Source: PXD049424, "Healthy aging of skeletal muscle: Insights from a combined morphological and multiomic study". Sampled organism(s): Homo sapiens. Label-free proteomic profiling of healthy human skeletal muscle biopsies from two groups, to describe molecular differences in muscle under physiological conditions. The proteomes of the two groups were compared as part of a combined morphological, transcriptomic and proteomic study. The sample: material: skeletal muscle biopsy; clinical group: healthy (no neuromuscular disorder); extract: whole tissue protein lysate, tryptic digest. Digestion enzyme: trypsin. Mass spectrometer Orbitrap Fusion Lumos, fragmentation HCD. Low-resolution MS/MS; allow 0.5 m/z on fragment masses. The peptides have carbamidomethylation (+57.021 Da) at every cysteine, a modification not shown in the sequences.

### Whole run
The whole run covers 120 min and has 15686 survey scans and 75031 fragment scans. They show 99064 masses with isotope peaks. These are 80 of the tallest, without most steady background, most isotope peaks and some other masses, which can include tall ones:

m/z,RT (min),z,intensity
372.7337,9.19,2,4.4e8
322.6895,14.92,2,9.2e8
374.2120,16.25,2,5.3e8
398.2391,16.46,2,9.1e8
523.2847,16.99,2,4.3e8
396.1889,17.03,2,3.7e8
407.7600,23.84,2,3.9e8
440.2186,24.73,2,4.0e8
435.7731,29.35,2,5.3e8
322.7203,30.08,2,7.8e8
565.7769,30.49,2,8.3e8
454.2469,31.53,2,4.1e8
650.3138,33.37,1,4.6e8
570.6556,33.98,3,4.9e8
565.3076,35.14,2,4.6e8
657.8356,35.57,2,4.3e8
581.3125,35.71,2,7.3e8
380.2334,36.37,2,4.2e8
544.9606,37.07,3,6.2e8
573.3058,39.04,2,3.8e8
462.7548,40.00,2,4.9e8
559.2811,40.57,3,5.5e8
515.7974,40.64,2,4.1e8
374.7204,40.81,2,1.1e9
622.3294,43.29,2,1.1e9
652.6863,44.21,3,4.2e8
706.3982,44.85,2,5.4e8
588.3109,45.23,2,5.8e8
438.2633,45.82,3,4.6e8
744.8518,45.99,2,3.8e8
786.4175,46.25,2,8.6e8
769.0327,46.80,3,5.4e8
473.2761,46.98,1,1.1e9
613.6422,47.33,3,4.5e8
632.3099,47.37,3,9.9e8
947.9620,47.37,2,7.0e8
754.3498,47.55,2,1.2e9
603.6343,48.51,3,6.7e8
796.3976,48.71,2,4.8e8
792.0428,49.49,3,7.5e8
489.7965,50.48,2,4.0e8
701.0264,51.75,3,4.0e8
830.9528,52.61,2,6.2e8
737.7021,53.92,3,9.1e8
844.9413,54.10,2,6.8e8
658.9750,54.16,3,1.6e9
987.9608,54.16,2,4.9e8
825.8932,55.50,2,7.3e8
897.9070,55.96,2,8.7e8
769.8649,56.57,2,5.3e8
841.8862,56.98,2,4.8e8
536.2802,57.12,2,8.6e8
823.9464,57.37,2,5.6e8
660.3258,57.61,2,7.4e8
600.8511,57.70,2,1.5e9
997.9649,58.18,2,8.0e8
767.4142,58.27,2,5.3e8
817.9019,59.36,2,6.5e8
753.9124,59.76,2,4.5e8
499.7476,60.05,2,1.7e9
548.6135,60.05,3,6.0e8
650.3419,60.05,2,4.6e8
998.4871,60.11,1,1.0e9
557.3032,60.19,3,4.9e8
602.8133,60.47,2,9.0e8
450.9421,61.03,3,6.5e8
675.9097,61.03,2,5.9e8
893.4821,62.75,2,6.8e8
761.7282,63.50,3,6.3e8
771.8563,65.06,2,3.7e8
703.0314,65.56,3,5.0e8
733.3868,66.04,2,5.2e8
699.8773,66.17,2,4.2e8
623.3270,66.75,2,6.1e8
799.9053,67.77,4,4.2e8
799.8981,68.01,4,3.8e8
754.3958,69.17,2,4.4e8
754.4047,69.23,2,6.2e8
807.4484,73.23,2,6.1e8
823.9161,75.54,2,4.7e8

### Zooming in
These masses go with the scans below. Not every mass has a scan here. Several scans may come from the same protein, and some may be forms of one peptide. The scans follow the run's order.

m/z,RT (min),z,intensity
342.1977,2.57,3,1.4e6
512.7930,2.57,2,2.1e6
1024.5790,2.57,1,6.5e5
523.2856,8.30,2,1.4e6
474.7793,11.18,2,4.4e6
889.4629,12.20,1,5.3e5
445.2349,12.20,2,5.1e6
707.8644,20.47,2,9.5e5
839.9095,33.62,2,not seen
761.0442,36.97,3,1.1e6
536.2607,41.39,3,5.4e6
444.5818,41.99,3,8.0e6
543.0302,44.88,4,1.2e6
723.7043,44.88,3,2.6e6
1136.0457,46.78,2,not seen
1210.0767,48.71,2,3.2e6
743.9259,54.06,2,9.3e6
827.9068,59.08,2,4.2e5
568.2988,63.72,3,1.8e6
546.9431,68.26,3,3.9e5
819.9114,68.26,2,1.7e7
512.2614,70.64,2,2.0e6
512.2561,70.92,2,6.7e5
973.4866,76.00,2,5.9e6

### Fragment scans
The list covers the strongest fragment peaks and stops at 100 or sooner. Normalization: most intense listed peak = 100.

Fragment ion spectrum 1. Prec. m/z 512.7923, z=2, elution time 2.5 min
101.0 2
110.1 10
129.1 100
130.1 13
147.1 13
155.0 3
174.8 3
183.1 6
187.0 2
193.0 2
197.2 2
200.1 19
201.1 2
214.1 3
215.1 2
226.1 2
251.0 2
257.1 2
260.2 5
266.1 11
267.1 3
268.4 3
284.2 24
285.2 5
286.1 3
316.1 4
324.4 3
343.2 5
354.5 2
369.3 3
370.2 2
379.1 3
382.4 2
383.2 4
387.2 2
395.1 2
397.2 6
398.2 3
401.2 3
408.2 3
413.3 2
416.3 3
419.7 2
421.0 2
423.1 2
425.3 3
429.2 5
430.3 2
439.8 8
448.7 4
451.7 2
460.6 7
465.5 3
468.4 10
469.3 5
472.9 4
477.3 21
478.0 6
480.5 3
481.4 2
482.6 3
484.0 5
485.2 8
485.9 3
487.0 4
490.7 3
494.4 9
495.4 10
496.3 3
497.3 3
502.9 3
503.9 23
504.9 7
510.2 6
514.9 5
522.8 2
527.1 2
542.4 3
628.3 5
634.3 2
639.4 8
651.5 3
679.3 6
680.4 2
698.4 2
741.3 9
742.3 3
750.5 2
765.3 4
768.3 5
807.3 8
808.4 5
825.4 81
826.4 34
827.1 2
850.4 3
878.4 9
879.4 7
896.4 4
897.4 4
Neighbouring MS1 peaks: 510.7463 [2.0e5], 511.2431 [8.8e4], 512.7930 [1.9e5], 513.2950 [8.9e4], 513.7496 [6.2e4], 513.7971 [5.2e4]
Rank 1: AKGEEIIHK
Reliability: firm, 99%
Ion assignments: Imm-H 110.1, y1-H2O 129.1, y1 147.1, b2-NH3 183.1, b2 200.1, b3 257.1, y2-H2O 266.1, y2 284.2, b4-NH3 369.3, y8-H2O²⁺ 468.4, y8²⁺ 477.3, precursor-H2O²⁺ 503.9, b6 628.3, y5 639.4, b7 741.3, b7 iso1 742.3, y6 768.3, y7 825.4, y7 iso1 826.4, b8 878.4, b8 iso1 879.4

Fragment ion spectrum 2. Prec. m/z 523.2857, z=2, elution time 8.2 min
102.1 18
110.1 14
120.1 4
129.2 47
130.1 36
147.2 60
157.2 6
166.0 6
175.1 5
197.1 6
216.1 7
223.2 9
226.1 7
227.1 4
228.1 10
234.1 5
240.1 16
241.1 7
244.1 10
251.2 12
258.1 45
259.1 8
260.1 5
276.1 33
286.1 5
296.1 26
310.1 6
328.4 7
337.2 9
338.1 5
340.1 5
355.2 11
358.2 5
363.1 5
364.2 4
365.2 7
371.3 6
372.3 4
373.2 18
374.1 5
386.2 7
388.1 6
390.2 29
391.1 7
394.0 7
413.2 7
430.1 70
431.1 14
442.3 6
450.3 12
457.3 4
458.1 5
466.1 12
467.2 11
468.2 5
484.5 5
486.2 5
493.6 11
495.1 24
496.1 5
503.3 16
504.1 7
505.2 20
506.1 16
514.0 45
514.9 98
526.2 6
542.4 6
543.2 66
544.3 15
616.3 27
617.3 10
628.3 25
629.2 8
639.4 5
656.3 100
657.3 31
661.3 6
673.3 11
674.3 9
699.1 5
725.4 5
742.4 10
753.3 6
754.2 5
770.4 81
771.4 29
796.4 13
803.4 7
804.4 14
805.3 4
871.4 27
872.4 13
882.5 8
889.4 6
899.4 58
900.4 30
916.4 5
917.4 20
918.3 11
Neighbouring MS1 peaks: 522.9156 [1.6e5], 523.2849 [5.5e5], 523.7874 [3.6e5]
Rank 1: RASDILNEK
Reliability: firm, 99%
Ion assignments: a1 or y1-H2O 129.2, y1 147.2, b2 228.1, y2-H2O 258.1, y2 276.1, y3-NH3 373.2, y3-NH3 iso1 374.1, y3 390.2, y3 iso1 391.1, b4-NH3 413.2, b4 430.1, b4 iso1 431.1, b8²⁺ 450.3, y4-NH3 486.2, y4 503.3, y4 iso1 504.1, precursor-H2O²⁺ 514.0, b5-NH3 526.2, b5 543.2, b5 iso1 544.3, y5 616.3, y5 iso1 617.3, b6-NH3 639.4, b6 656.3, b6 iso1 657.3, a7 742.4, b7-NH3 753.3, b7 770.4, b7 iso1 771.4, y8-H2O or a8 871.4, b8-NH3 882.5, y8 889.4, b8 899.4, b8 iso1 900.4

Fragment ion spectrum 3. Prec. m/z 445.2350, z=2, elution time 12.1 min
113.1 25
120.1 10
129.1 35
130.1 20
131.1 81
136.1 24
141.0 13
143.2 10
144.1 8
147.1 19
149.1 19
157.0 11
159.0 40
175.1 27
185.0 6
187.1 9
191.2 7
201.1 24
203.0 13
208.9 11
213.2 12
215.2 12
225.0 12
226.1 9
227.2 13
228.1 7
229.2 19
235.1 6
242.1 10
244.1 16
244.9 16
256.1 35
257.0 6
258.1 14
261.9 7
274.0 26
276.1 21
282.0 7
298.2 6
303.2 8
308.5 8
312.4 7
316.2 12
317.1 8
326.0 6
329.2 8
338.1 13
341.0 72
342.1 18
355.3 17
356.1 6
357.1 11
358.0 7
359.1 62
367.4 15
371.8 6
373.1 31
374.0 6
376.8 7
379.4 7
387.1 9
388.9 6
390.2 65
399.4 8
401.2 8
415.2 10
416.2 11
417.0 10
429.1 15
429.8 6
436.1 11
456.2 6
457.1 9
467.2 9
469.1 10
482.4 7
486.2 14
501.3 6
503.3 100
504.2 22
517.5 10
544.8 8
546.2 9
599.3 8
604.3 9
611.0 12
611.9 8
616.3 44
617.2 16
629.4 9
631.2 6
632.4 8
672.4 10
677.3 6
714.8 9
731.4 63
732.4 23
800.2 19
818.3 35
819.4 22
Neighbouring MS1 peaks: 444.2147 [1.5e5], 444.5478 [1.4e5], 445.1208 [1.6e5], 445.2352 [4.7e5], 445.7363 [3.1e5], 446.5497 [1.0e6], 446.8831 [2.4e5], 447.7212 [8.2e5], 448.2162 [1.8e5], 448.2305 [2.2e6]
Compared with scan 2, this peptide measures about 156.10 Da lighter. The peaks in common include scan 2's y1, y2, y3, y4 and y5. Shifted by that mass: scan 2's b4 to 274.0 (b3 here), b5 to 387.1 (b4 here).
Rank 1: ASDILNEK
Reliability: firm, 99%
Ion assignments: y1-H2O 129.1, a2 131.1, b2-H2O 141.0, y1 147.1, b2 159.0, b3-H2O 256.1, y2-H2O 258.1, b3 274.0, y2 276.1, y3-NH3 373.1, y3-NH3 iso1 374.0, b4 387.1, y3 390.2, b5-H2O 482.4, y4-NH3 486.2, y4 503.3, y4 iso1 504.2, y5-NH3 599.3, y5 616.3, y5 iso1 617.2, y6 731.4, y6 iso1 732.4, y7 818.3, y7 iso1 819.4

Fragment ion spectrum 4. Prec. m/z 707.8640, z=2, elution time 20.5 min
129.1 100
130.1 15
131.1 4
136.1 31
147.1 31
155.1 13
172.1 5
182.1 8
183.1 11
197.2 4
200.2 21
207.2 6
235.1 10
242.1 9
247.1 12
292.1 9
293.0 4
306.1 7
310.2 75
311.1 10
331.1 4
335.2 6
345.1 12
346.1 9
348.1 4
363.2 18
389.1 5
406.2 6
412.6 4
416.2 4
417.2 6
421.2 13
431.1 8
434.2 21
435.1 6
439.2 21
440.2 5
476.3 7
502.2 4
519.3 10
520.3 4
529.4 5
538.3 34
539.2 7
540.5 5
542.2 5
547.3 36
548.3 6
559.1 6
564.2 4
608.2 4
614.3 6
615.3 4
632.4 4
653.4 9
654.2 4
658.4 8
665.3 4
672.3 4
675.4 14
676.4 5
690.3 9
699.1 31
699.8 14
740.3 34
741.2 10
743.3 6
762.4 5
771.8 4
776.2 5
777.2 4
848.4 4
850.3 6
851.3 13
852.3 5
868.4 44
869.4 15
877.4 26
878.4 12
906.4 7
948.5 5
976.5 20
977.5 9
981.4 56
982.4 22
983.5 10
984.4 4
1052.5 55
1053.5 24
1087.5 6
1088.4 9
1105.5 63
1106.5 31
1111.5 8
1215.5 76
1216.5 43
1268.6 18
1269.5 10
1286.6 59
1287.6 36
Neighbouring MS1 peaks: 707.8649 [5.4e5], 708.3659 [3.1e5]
Rank 1: KAYALQSDVEYK
Reliability: firm, 99%
Ion assignments: y1-H2O 129.1, Imm-Y 136.1, y1 147.1, a2 172.1, b2-H2O 182.1, b2-NH3 183.1, b2 200.2, y2-H2O 292.1, y2 310.2, a3 335.2, b3-H2O 345.1, b3 363.2, a4 406.2, b4-H2O 416.2, b4-NH3 417.2, y3-H2O 421.2, b4 434.2, b4 iso1 435.1, y3 439.2, y3 iso1 440.2, a5 519.3, b5-H2O 529.4, y4 538.3, y4 iso1 539.2, b5 547.3, b5 iso1 548.3, y5 653.4, y5 iso1 654.2, b6-NH3 658.4, b6 675.4, b6 iso1 676.4, precursor-H2O²⁺ 699.1, y6 740.3, y6 iso1 741.2, b7 762.4, y7-H2O 850.3, y7-NH3 851.3, y7-NH3 iso1 852.3, y7 868.4, y7 iso1 869.4, b8 877.4, b8 iso1 878.4, a9 948.5, b9 976.5, b9 iso1 977.5, y8 981.4, y8 iso1 982.4, y9 1052.5, y9 iso1 1053.5, b10-H2O 1087.5, b10-NH3 1088.4, b10 1105.5, b10 iso1 1106.5, y10 1215.5, y10 iso1 1216.5, b11 1268.6, y11 1286.6, y11 iso1 1287.6

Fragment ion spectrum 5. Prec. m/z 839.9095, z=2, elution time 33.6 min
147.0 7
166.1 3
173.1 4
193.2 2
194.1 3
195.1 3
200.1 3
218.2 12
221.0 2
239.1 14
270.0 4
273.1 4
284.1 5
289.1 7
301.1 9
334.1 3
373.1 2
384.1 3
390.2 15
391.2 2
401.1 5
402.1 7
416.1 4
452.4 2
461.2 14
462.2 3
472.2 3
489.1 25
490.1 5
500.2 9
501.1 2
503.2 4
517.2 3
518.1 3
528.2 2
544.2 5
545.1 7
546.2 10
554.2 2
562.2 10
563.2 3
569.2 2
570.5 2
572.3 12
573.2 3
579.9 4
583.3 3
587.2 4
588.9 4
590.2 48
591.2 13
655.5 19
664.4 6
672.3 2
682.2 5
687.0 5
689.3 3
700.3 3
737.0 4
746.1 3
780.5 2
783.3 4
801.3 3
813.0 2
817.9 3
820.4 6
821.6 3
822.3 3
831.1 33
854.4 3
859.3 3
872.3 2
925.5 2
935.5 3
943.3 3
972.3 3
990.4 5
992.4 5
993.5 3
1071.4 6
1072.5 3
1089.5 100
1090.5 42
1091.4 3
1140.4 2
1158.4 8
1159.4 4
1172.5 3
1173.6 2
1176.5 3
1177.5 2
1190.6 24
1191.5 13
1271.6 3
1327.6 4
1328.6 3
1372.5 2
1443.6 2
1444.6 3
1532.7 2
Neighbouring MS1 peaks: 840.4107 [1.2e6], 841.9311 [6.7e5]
Rank 1: TSYHTPGDMVSITAAK
Reliability: firm, 99%
Ion assignments: y1 147.0, y2-H2O 200.1, y2 218.2, y3 289.1, b3-H2O 334.1, y4-NH3 373.1, y4 390.2, y4 iso1 391.2, a4 461.2, b4 489.1, b4 iso1 490.1, y5 503.2, a5 562.2, y6-H2O or b5-H2O 572.3, b5 or y6 590.2, y13-H2O²⁺ 655.5, y7 689.3, y8 820.4, y8 iso1 821.6, precursor-H2O²⁺ 831.1, b8 859.3, y9 935.5, b9-H2O 972.3, b9 990.4, y10 992.4, y10 iso1 993.5, y11 1089.5, y11 iso1 1090.5, b11-H2O 1158.4, b11-H2O iso1 1159.4, y12-H2O 1172.5, b11 1176.5, b11 iso1 1177.5, y12 1190.6, y12 iso1 1191.5, b12-H2O 1271.6, y13 1327.6, y13 iso1 1328.6, b13-H2O 1372.5, b14-H2O 1443.6, b15 1532.7

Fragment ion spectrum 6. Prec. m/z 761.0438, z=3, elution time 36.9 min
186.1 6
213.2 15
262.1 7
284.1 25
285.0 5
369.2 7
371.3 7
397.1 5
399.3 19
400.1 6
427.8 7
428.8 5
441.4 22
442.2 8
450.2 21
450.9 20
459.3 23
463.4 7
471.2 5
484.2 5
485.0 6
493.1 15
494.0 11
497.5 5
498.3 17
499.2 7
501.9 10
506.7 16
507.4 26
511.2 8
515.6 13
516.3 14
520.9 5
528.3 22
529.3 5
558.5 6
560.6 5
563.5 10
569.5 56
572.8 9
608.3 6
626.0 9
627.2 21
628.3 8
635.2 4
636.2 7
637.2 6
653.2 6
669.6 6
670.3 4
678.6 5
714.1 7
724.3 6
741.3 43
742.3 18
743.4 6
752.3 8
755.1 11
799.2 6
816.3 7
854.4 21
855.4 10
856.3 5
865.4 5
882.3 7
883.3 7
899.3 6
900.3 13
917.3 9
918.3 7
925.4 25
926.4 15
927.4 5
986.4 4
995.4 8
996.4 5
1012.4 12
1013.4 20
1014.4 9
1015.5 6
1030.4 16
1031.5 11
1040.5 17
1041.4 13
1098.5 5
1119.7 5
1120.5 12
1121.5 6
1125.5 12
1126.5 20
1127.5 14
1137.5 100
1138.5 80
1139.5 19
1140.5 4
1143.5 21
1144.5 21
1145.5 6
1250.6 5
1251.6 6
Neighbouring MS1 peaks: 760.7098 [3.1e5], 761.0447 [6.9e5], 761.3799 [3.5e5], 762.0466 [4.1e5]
Rank 1: QSYHHYTLLPDALNVEHSR with an M+1 precursor
Reliability: firm, 99%
Ion assignments: y2 262.1, y3 399.3, y3 iso1 400.1, b7²⁺ 459.3, y4-NH3 511.2, b8²⁺ 515.6, y9²⁺ 520.9, y4 528.3, y4 iso1 529.3, b9-H2O²⁺ 563.5, y10²⁺ 569.5, y11²⁺ 626.0, y5 627.2, y5 iso1 628.3, b5-H2O 635.2, b5-NH3 636.2, b5 653.2, y6 741.3, y6 iso1 742.3, b6-NH3 799.2, b6 816.3, y7 854.4, y7 iso1 855.4, b7-H2O 899.3, b7-NH3 900.3, b7 917.3, y8 925.4, y8 iso1 926.4, b8-H2O 1012.4, b8-NH3 1013.4, b8-NH3 iso1 1014.4, b8 1030.4, b8 iso1 1031.5, y9 1040.5, y9 iso1 1041.4, y10-NH3 1120.5, y10-NH3 iso1 1121.5, b9-H2O 1125.5, b9-NH3 1126.5, b9-NH3 iso1 1127.5, y10 1137.5, y10 iso1 1138.5, b9 1143.5, y11 1250.6

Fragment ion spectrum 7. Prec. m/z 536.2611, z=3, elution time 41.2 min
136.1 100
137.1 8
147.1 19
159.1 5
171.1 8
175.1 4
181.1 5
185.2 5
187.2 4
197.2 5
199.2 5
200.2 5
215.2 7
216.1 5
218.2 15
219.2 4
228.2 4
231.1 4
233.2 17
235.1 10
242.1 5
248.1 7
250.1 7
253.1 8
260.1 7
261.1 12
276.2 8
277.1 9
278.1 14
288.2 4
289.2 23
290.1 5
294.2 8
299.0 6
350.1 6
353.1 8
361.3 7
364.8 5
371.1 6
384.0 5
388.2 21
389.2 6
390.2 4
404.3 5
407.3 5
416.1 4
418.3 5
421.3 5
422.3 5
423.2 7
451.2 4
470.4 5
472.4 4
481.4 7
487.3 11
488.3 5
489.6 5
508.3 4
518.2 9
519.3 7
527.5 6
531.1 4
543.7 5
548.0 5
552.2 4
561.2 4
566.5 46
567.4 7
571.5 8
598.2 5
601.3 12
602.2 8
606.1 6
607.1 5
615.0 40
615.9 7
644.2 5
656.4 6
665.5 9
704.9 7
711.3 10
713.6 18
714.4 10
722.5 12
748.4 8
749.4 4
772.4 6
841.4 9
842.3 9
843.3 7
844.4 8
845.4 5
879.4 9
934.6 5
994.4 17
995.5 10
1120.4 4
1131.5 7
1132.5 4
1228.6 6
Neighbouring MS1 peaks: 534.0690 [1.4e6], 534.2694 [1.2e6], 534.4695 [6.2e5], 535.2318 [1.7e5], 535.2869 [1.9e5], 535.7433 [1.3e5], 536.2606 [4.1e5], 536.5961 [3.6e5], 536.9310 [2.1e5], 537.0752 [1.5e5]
Rank 1: YNTPHDMFNVVAAK
Reliability: firm, 99%
Ion assignments: Imm-Y 136.1, y1 147.1, y2 218.2, a2 250.1, b2-NH3 261.1, b2 278.1, y3 289.2, y4 388.2, y4 iso1 389.2, y5 487.3, y5 iso1 488.3, y10²⁺ 566.5, y6 601.3, y11²⁺ 615.0, y12²⁺ 665.5, b6-NH3 711.3, y13-H2O²⁺ 713.6, y13²⁺ 722.5, y7 748.4, y7 iso1 749.4, b7-H2O 841.4, b7-NH3 842.3, y8 879.4, y9 994.4, y9 iso1 995.5, b9 1120.4, y10 1131.5, y10 iso1 1132.5, y11 1228.6

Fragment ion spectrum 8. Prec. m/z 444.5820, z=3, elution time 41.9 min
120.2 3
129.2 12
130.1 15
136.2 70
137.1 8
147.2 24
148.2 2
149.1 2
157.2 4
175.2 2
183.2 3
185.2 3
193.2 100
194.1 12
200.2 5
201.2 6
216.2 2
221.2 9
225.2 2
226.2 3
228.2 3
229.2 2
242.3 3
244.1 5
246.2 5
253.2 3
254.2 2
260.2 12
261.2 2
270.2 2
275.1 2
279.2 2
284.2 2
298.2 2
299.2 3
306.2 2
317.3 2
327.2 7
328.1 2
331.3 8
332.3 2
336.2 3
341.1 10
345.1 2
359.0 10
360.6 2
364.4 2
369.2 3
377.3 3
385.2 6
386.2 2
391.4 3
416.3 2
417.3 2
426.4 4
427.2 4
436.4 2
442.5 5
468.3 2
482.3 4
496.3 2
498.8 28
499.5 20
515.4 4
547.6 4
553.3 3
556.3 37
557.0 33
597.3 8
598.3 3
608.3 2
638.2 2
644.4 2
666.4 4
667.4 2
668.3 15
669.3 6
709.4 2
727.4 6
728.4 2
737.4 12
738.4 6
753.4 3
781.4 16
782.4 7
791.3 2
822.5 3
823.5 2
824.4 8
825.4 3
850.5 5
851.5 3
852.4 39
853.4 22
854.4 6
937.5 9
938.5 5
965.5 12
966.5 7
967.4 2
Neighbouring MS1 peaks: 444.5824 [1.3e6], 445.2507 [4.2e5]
Rank 1: GYDLRPDAIAIK
Reliability: firm, 99%
Ion assignments: y1-H2O 129.2, y1-NH3 130.1, Imm-Y 136.2, y1 147.2, a2 193.2, b2 221.2, y2 260.2, y3 331.3, b3 336.2, y9²⁺ 498.8, y5 515.4, y10²⁺ 556.3, y7 727.4, y7 iso1 728.4

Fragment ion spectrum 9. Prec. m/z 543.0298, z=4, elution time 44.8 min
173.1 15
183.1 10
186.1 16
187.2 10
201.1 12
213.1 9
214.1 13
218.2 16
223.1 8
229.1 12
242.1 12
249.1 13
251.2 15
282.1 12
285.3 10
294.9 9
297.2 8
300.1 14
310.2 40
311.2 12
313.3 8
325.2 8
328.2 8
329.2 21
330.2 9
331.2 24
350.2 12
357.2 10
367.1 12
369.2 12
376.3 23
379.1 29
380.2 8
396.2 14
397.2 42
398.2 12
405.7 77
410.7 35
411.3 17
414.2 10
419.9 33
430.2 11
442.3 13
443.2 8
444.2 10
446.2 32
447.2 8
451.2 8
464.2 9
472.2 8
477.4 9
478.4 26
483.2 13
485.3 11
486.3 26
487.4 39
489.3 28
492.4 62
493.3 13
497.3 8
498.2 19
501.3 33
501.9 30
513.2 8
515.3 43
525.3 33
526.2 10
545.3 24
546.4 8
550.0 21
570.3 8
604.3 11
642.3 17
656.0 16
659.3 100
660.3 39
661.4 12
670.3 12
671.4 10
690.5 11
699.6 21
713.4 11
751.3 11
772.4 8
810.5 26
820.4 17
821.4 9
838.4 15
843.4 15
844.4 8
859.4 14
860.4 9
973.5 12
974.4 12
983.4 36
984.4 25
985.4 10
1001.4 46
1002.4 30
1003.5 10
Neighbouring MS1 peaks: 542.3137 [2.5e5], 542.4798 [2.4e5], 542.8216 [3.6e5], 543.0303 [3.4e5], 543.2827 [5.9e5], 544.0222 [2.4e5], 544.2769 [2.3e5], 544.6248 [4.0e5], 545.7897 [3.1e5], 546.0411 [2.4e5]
Rank 1: HILHSYSYPPDSINVDLAK
Reliability: firm, 99%
Ion assignments: y2 218.2, a2 223.1, b2 or b4²⁺ 251.2, b5²⁺ 294.9, y3 331.2, b6²⁺ 376.3, b7²⁺ 419.9, y4 446.2, y4 iso1 447.2, b4-H2O 483.2, b4 501.3, y5 545.3, y5 iso1 546.4, b9²⁺ 550.0, b5-H2O 570.3, y6-NH3 642.3, b11²⁺ 656.0, y6 659.3, y6 iso1 660.3, b12²⁺ 699.6, b6 751.3, y7 772.4, b7-H2O 820.4, b7-H2O iso1 821.4, b7 838.4, y8 859.4, y8 iso1 860.4, y9 974.4, b8-H2O 983.4, b8-H2O iso1 984.4, b8 1001.4, b8 iso1 1002.4

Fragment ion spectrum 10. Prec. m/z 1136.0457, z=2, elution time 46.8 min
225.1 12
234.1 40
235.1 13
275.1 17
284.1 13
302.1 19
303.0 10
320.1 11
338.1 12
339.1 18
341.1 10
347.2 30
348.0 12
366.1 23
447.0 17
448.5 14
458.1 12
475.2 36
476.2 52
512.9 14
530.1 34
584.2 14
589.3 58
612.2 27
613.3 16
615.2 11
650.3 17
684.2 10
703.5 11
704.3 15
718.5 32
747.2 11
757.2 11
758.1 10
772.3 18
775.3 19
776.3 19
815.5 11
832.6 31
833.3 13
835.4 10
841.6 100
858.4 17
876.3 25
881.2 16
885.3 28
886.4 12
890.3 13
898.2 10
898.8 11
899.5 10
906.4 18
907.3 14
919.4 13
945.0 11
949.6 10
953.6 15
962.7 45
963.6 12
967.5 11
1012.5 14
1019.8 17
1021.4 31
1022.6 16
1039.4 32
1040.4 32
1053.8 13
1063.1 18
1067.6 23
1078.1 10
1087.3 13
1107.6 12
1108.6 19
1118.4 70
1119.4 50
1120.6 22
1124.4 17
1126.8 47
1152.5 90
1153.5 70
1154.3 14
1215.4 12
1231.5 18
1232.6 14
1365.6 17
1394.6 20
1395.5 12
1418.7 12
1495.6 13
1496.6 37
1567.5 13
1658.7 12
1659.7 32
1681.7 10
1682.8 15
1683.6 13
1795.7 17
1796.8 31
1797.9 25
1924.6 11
Rank 1: HSLHHYTYLPDAMDLELSK with an M+1 precursor
Reliability: firm, 99%
Ion assignments: b2 225.1, y2 234.1, b3-H2O 320.1, b3 338.1, y3 347.2, y4-H2O or b4-NH3 458.1, b4 475.2, y4 476.2, a5 584.2, y5 589.3, b5 612.2, y6 704.3, b12²⁺ 718.5, a6 747.2, b6-H2O 757.2, b6 775.3, y7 835.4, b14²⁺ 841.6, b7 876.3, y8 906.4, y9 1021.4, y9 iso1 1022.6, b8 1039.4, y10 1118.4, y10 iso1 1119.4, precursor-H2O²⁺ 1126.8, b9 1152.5, b9 iso1 1153.5, y11 or b10-H2O 1231.5, y12 1394.6, y12 iso1 1395.5, y13 1495.6, y14 1658.7, b14 1681.7, y15 1795.7

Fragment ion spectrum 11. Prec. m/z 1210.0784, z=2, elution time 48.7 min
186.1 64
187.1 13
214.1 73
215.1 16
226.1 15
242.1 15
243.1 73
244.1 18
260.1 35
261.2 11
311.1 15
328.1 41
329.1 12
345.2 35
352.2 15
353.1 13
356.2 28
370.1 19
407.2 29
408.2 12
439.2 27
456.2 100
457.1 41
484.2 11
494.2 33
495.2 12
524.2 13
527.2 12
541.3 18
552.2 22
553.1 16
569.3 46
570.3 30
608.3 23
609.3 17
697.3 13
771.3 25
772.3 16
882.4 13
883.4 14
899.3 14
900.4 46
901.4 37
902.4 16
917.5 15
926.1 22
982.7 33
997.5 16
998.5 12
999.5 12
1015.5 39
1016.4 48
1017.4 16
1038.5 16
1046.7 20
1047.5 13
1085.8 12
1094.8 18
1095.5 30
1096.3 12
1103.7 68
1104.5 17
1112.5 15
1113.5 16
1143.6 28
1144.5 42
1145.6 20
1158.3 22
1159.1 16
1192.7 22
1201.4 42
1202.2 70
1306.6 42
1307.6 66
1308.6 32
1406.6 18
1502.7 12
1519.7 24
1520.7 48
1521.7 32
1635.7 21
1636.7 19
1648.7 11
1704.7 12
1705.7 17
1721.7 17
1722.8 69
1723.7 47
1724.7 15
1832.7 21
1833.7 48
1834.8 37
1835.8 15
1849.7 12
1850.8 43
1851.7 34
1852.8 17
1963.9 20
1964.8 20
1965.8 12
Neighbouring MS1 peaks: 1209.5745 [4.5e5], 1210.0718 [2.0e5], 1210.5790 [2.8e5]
Rank 1: NVNQIQSDNVYKDEYN[+0.9840]SFLK
Reliability: tentative, 50%
Other possibilities: NVNQIQSDN[+0.9840]VYKDEYNSFLK [speculative, 20%]
Ion assignments (top candidate): a2 186.1, b2 214.1, y2-H2O 242.1, y2 260.1, b3-NH3 311.1, b3 328.1, y3 407.2, b4-NH3 439.2, b4 456.2, b4 iso1 457.1, y4 494.2, y4 iso1 495.2, a5 541.3, b5-NH3 552.2, b5 569.3, b6 697.3, y6 772.3, b8-NH3 882.4, y7-H2O 883.4, b8 899.3, y7 901.4, y7 iso1 902.4, y15²⁺ 926.1, y16²⁺ 982.7, y8 1016.4, y8 iso1 1017.4, y17²⁺ 1046.7, b10-NH3 1095.5, b10-NH3 iso1 1096.3, y18²⁺ 1103.7, b10 1112.5, y9 1144.5, y9 iso1 1145.6, precursor-H2O²⁺ 1201.4, y10 1307.6, y10 iso1 1308.6, y11 1406.6, y12-H2O 1502.7, y12 1520.7, y12 iso1 1521.7, y13 1635.7, y13 iso1 1636.7, y14-NH3 1705.7, y14 1722.8, y14 iso1 1723.7, y15 1850.8, y15 iso1 1851.7, y16 1963.9, y16 iso1 1964.8

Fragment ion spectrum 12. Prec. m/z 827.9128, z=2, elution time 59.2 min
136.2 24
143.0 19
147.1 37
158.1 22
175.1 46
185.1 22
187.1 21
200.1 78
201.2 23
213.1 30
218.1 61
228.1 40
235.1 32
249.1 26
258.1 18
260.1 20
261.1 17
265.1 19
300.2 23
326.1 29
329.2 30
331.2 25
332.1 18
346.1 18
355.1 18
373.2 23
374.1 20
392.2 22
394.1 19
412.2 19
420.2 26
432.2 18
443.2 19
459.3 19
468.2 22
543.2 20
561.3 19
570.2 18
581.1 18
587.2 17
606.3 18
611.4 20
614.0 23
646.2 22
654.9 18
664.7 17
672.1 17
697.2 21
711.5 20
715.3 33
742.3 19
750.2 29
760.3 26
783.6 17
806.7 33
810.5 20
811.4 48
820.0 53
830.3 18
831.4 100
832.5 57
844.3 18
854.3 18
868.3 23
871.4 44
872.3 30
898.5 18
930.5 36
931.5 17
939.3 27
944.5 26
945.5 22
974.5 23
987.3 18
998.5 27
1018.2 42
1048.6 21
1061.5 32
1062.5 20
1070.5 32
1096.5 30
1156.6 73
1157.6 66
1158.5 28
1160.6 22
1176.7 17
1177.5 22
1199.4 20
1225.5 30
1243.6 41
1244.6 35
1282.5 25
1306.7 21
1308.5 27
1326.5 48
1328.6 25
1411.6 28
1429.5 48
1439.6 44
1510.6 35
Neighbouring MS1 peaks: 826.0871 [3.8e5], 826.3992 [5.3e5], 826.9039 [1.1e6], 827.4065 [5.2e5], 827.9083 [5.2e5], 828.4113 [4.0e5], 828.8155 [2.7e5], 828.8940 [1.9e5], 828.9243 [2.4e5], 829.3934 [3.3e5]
Rank 1: YTM[+15.9949]SPDLPQFLQAK
Reliability: firm, 99%
Ion assignments: y1 147.1, y2-H2O 200.1, y2 218.1, b2 265.1, y3-NH3 329.2, y3 346.1, b3-H2O 394.1, b3 412.2, y4 459.3, y5 606.3, y7 831.4, y7 iso1 832.5, y8 944.5, y10 1156.6, y10 iso1 1157.6, y11 1243.6, y11 iso1 1244.6

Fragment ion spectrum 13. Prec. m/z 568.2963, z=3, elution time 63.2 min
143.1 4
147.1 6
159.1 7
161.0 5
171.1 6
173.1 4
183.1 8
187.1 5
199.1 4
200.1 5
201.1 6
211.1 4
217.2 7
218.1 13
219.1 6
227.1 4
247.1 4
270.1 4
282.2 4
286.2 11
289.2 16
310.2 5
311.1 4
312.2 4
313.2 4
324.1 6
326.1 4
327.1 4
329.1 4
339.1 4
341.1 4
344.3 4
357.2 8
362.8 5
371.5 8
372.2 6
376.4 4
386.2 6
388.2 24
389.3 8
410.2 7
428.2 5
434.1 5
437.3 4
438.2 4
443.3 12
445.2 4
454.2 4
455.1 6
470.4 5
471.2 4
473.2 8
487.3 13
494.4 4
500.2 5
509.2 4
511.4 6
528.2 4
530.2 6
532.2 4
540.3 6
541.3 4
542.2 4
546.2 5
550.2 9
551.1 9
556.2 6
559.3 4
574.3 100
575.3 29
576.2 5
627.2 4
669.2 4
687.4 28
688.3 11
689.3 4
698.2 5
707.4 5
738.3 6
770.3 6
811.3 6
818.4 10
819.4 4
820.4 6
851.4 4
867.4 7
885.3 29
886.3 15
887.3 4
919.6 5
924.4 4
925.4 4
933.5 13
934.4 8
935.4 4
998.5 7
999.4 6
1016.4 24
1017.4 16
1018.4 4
Rank 1: TSFHTPVDMLSVVAAK
Reliability: good, 90%
Ion assignments: y1 147.1, a2 161.0, y2 218.1, y3 289.2, y4 388.2, y4 iso1 389.3, b8²⁺ 443.3, b4-H2O 455.1, b4 473.2, y5 487.3, y6 574.3, y6 iso1 575.3, y7 687.4, y7 iso1 688.3, b7 770.3, y8 818.4, y8 iso1 819.4, b8 885.3, b8 iso1 886.3, y9 933.5, y9 iso1 934.4, b9 1016.4, b9 iso1 1017.4

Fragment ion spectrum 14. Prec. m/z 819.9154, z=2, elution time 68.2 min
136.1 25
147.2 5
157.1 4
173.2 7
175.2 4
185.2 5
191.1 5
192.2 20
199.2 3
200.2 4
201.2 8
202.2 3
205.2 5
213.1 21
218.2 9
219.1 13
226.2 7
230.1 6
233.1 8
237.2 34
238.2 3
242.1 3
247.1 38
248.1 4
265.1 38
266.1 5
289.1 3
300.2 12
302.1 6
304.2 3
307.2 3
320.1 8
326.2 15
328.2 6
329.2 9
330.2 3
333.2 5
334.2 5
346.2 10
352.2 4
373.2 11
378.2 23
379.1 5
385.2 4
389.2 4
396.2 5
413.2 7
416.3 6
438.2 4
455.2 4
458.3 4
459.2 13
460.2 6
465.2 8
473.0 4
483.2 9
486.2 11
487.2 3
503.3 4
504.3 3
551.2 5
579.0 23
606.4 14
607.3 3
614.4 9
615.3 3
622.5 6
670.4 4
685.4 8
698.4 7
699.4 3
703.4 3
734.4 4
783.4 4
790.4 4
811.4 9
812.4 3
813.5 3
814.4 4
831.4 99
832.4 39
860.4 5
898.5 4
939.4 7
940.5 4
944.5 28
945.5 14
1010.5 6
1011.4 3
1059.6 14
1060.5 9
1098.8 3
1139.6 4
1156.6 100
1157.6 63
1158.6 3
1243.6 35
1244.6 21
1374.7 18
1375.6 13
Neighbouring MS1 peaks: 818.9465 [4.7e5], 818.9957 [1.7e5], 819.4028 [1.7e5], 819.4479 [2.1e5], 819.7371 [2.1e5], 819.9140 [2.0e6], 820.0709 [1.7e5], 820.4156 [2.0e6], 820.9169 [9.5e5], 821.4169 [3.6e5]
Relative to scan 12, the neutral mass is about 15.99 Da lighter. Shared peaks include that scan's y2, y3, y4, y5, y7, y8, y10 and y11. Moved by the same mass: scan 12's b3 to 396.2.
Rank 1: YTMSPDLPQFLQAK
Reliability: firm, 99%
Ion assignments: y1 147.2, y2-H2O 200.2, y2-NH3 201.2, y2 218.2, a2 237.2, b2-H2O 247.1, b2 265.1, y3-H2O 328.2, y3-NH3 329.2, y3 346.2, b3-H2O 378.2, b3 396.2, y7²⁺ 416.3, a4 455.2, y4 459.2, b4-H2O 465.2, b4 483.2, y10²⁺ 579.0, y5 606.4, y5 iso1 607.3, y6 734.4, b7-H2O 790.4, y7-NH3 814.4, y7 831.4, y7 iso1 832.4, y8 944.5, y8 iso1 945.5, y9 1059.6, y9 iso1 1060.5, y10-NH3 1139.6, y10 1156.6, y10 iso1 1157.6, y11 1243.6, y11 iso1 1244.6, y12 1374.7, y12 iso1 1375.6

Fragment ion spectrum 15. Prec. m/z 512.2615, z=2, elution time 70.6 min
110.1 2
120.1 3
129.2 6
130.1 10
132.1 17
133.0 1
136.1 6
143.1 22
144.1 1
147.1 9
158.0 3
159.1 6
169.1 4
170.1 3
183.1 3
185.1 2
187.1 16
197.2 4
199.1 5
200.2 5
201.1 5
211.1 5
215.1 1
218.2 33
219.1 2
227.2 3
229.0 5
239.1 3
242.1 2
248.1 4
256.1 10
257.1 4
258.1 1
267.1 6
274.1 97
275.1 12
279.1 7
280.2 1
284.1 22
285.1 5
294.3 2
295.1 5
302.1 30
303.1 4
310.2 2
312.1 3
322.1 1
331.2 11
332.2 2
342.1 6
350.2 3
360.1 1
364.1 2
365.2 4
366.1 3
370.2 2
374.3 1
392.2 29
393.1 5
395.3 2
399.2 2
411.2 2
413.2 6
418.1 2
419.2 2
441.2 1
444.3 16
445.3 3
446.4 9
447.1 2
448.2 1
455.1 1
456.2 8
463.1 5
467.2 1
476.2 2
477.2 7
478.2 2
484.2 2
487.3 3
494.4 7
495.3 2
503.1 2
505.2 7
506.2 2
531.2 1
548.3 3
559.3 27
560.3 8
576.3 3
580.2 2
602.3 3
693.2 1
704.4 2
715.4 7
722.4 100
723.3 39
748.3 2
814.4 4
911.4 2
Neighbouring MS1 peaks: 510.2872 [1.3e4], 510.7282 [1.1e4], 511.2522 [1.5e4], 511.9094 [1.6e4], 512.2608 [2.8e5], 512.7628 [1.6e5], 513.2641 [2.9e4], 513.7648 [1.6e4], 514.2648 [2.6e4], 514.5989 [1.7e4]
Rank 1: DWYDLIAK
Reliability: firm, 99%
Ion assignments: y1-H2O 129.2, y1-NH3 130.1, Imm-Y 136.1, y1 147.1, Imm-W 159.1, y2-H2O 200.2, y2 218.2, a2 274.1, b2-H2O 284.1, b2 302.1, y3 331.2, y4 444.3, y4 iso1 445.3, b3-H2O 447.1, y5 559.3, y5 iso1 560.3, y6 722.4, y6 iso1 723.3

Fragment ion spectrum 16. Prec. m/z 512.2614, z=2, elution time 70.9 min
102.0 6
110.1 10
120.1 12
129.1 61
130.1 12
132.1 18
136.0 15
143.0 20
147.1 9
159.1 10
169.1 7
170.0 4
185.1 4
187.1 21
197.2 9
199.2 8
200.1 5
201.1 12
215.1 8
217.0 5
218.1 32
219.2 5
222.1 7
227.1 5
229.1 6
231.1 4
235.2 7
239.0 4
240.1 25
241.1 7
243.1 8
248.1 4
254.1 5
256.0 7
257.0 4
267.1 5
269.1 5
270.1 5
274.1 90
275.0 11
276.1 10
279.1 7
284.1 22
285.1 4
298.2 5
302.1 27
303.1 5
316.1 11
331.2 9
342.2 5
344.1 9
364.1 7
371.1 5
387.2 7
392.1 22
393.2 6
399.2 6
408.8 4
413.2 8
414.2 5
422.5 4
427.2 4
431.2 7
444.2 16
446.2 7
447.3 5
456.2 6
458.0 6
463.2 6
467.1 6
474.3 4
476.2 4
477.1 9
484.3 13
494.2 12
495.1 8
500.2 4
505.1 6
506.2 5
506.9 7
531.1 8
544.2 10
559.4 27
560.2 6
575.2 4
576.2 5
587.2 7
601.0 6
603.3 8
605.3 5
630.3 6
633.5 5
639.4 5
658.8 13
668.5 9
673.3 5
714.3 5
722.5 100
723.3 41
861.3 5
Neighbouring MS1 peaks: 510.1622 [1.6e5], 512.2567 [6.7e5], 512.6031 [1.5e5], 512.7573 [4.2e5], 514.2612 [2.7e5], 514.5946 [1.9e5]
Same precursor as scan 15 and at about the same time. Shared peaks include that scan's b2, y1, y2, y3, y4, y5 and y6.
Rank 1: DWYDLIAK
Reliability: firm, 99%
Ion assignments: y1-H2O 129.1, Imm-Y 136.0, y1 147.1, Imm-W 159.1, y2-NH3 201.1, y2 218.1, a2 274.1, b2-H2O 284.1, b2 302.1, y3 331.2, y4-NH3 427.2, y4 444.2, y5 559.4, y5 iso1 560.2, y6 722.5, y6 iso1 723.3

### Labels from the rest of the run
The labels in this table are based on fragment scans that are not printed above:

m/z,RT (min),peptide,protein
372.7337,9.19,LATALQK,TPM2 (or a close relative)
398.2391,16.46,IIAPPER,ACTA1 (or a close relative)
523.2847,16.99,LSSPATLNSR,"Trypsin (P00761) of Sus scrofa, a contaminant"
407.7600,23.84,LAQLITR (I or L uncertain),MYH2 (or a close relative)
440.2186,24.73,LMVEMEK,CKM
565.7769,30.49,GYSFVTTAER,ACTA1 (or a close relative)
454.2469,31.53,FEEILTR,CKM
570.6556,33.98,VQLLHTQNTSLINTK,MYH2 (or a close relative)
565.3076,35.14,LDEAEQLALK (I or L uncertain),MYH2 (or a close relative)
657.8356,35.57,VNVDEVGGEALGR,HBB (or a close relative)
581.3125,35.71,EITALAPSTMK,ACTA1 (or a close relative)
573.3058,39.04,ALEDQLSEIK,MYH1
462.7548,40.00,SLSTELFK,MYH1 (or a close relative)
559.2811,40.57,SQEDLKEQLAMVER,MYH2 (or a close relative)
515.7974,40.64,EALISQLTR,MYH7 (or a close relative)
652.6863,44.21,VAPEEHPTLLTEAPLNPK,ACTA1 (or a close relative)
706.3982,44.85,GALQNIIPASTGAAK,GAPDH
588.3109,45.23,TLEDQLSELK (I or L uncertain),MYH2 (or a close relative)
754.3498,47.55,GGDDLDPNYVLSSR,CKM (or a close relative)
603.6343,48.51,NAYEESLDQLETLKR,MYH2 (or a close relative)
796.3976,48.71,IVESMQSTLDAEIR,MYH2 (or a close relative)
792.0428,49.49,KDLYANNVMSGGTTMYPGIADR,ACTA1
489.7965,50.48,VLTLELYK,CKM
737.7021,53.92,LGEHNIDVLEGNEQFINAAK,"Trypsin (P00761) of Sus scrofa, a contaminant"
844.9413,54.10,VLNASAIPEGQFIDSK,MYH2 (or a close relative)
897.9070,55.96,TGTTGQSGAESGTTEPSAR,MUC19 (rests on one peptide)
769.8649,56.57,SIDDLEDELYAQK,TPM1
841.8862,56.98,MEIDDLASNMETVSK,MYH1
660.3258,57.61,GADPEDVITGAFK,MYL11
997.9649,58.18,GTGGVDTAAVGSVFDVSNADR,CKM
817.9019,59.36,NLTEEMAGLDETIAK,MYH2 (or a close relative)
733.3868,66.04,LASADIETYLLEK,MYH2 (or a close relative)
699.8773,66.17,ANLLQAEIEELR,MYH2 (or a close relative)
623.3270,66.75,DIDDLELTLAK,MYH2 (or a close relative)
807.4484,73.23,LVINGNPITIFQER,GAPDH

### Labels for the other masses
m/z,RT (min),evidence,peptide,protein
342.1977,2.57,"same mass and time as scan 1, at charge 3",AKGEEIIHK,NEB
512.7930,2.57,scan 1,AKGEEIIHK,NEB
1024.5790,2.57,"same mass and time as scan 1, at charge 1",AKGEEIIHK,NEB
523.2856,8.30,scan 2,RASDILNEK,NEB
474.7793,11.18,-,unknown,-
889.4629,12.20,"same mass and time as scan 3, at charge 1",ASDILNEK,NEB
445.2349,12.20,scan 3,ASDILNEK,NEB
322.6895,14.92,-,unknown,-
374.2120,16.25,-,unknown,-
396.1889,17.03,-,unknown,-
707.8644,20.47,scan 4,KAYALQSDVEYK,NEB
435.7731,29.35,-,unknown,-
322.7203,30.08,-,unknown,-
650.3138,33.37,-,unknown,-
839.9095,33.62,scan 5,TSYHTPGDMVSITAAK,NEB
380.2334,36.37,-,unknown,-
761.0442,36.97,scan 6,QSYHHYTLLPDALNVEHSR with an M+1 precursor,NEB
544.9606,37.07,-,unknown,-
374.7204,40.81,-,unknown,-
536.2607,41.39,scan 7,YNTPHDMFNVVAAK,NEB
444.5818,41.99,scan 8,GYDLRPDAIAIK,NEB
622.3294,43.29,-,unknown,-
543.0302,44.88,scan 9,HILHSYSYPPDSINVDLAK,NEB
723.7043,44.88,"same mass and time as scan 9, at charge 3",HILHSYSYPPDSINVDLAK,NEB
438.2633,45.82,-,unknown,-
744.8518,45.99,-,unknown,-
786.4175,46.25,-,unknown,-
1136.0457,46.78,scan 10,HSLHHYTYLPDAMDLELSK with an M+1 precursor,NEB
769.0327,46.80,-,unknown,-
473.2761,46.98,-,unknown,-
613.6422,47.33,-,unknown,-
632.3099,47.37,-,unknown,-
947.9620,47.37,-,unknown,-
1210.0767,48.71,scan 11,NVNQIQSDNVYKDEYN[+0.9840]SFLK (only a guess),"NEB, if the peptide is right"
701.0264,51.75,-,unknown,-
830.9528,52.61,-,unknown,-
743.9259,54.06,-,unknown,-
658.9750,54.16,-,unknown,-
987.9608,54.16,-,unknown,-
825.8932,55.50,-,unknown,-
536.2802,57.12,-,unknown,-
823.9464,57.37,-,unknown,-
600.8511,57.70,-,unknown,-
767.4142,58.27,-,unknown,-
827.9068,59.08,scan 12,YTM[+15.9949]SPDLPQFLQAK,NEB
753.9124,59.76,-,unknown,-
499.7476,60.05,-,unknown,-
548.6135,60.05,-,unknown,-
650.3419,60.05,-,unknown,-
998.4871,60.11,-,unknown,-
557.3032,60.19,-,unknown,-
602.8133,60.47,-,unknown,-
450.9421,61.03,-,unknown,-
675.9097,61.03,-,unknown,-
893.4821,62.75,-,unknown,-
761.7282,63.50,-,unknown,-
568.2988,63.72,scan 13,TSFHTPVDMLSVVAAK,NEB
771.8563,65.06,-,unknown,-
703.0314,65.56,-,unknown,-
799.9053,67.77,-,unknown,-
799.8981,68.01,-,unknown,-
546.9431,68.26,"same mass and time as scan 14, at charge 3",YTMSPDLPQFLQAK,NEB
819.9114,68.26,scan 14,YTMSPDLPQFLQAK,NEB
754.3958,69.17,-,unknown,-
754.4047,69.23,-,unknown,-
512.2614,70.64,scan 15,DWYDLIAK,NEB
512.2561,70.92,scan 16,DWYDLIAK,NEB
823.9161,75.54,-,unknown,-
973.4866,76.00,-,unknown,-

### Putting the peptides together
- Scans 1, 2, 3, 4, 5, 6, 7, 8, 9, 10, 12, 13, 14, 15 and 16: 13 peptides of Nebulin (NEB, P20929). These scans cover residues 919-949, 974-982, 1019-1027, 1137-1150, 1163-1181, 1272-1285, 1299-1306, 1379-1394, 1651-1669, 1795-1806 and 1867-1882 of its 8525 residues. Scan 11 may belong here too.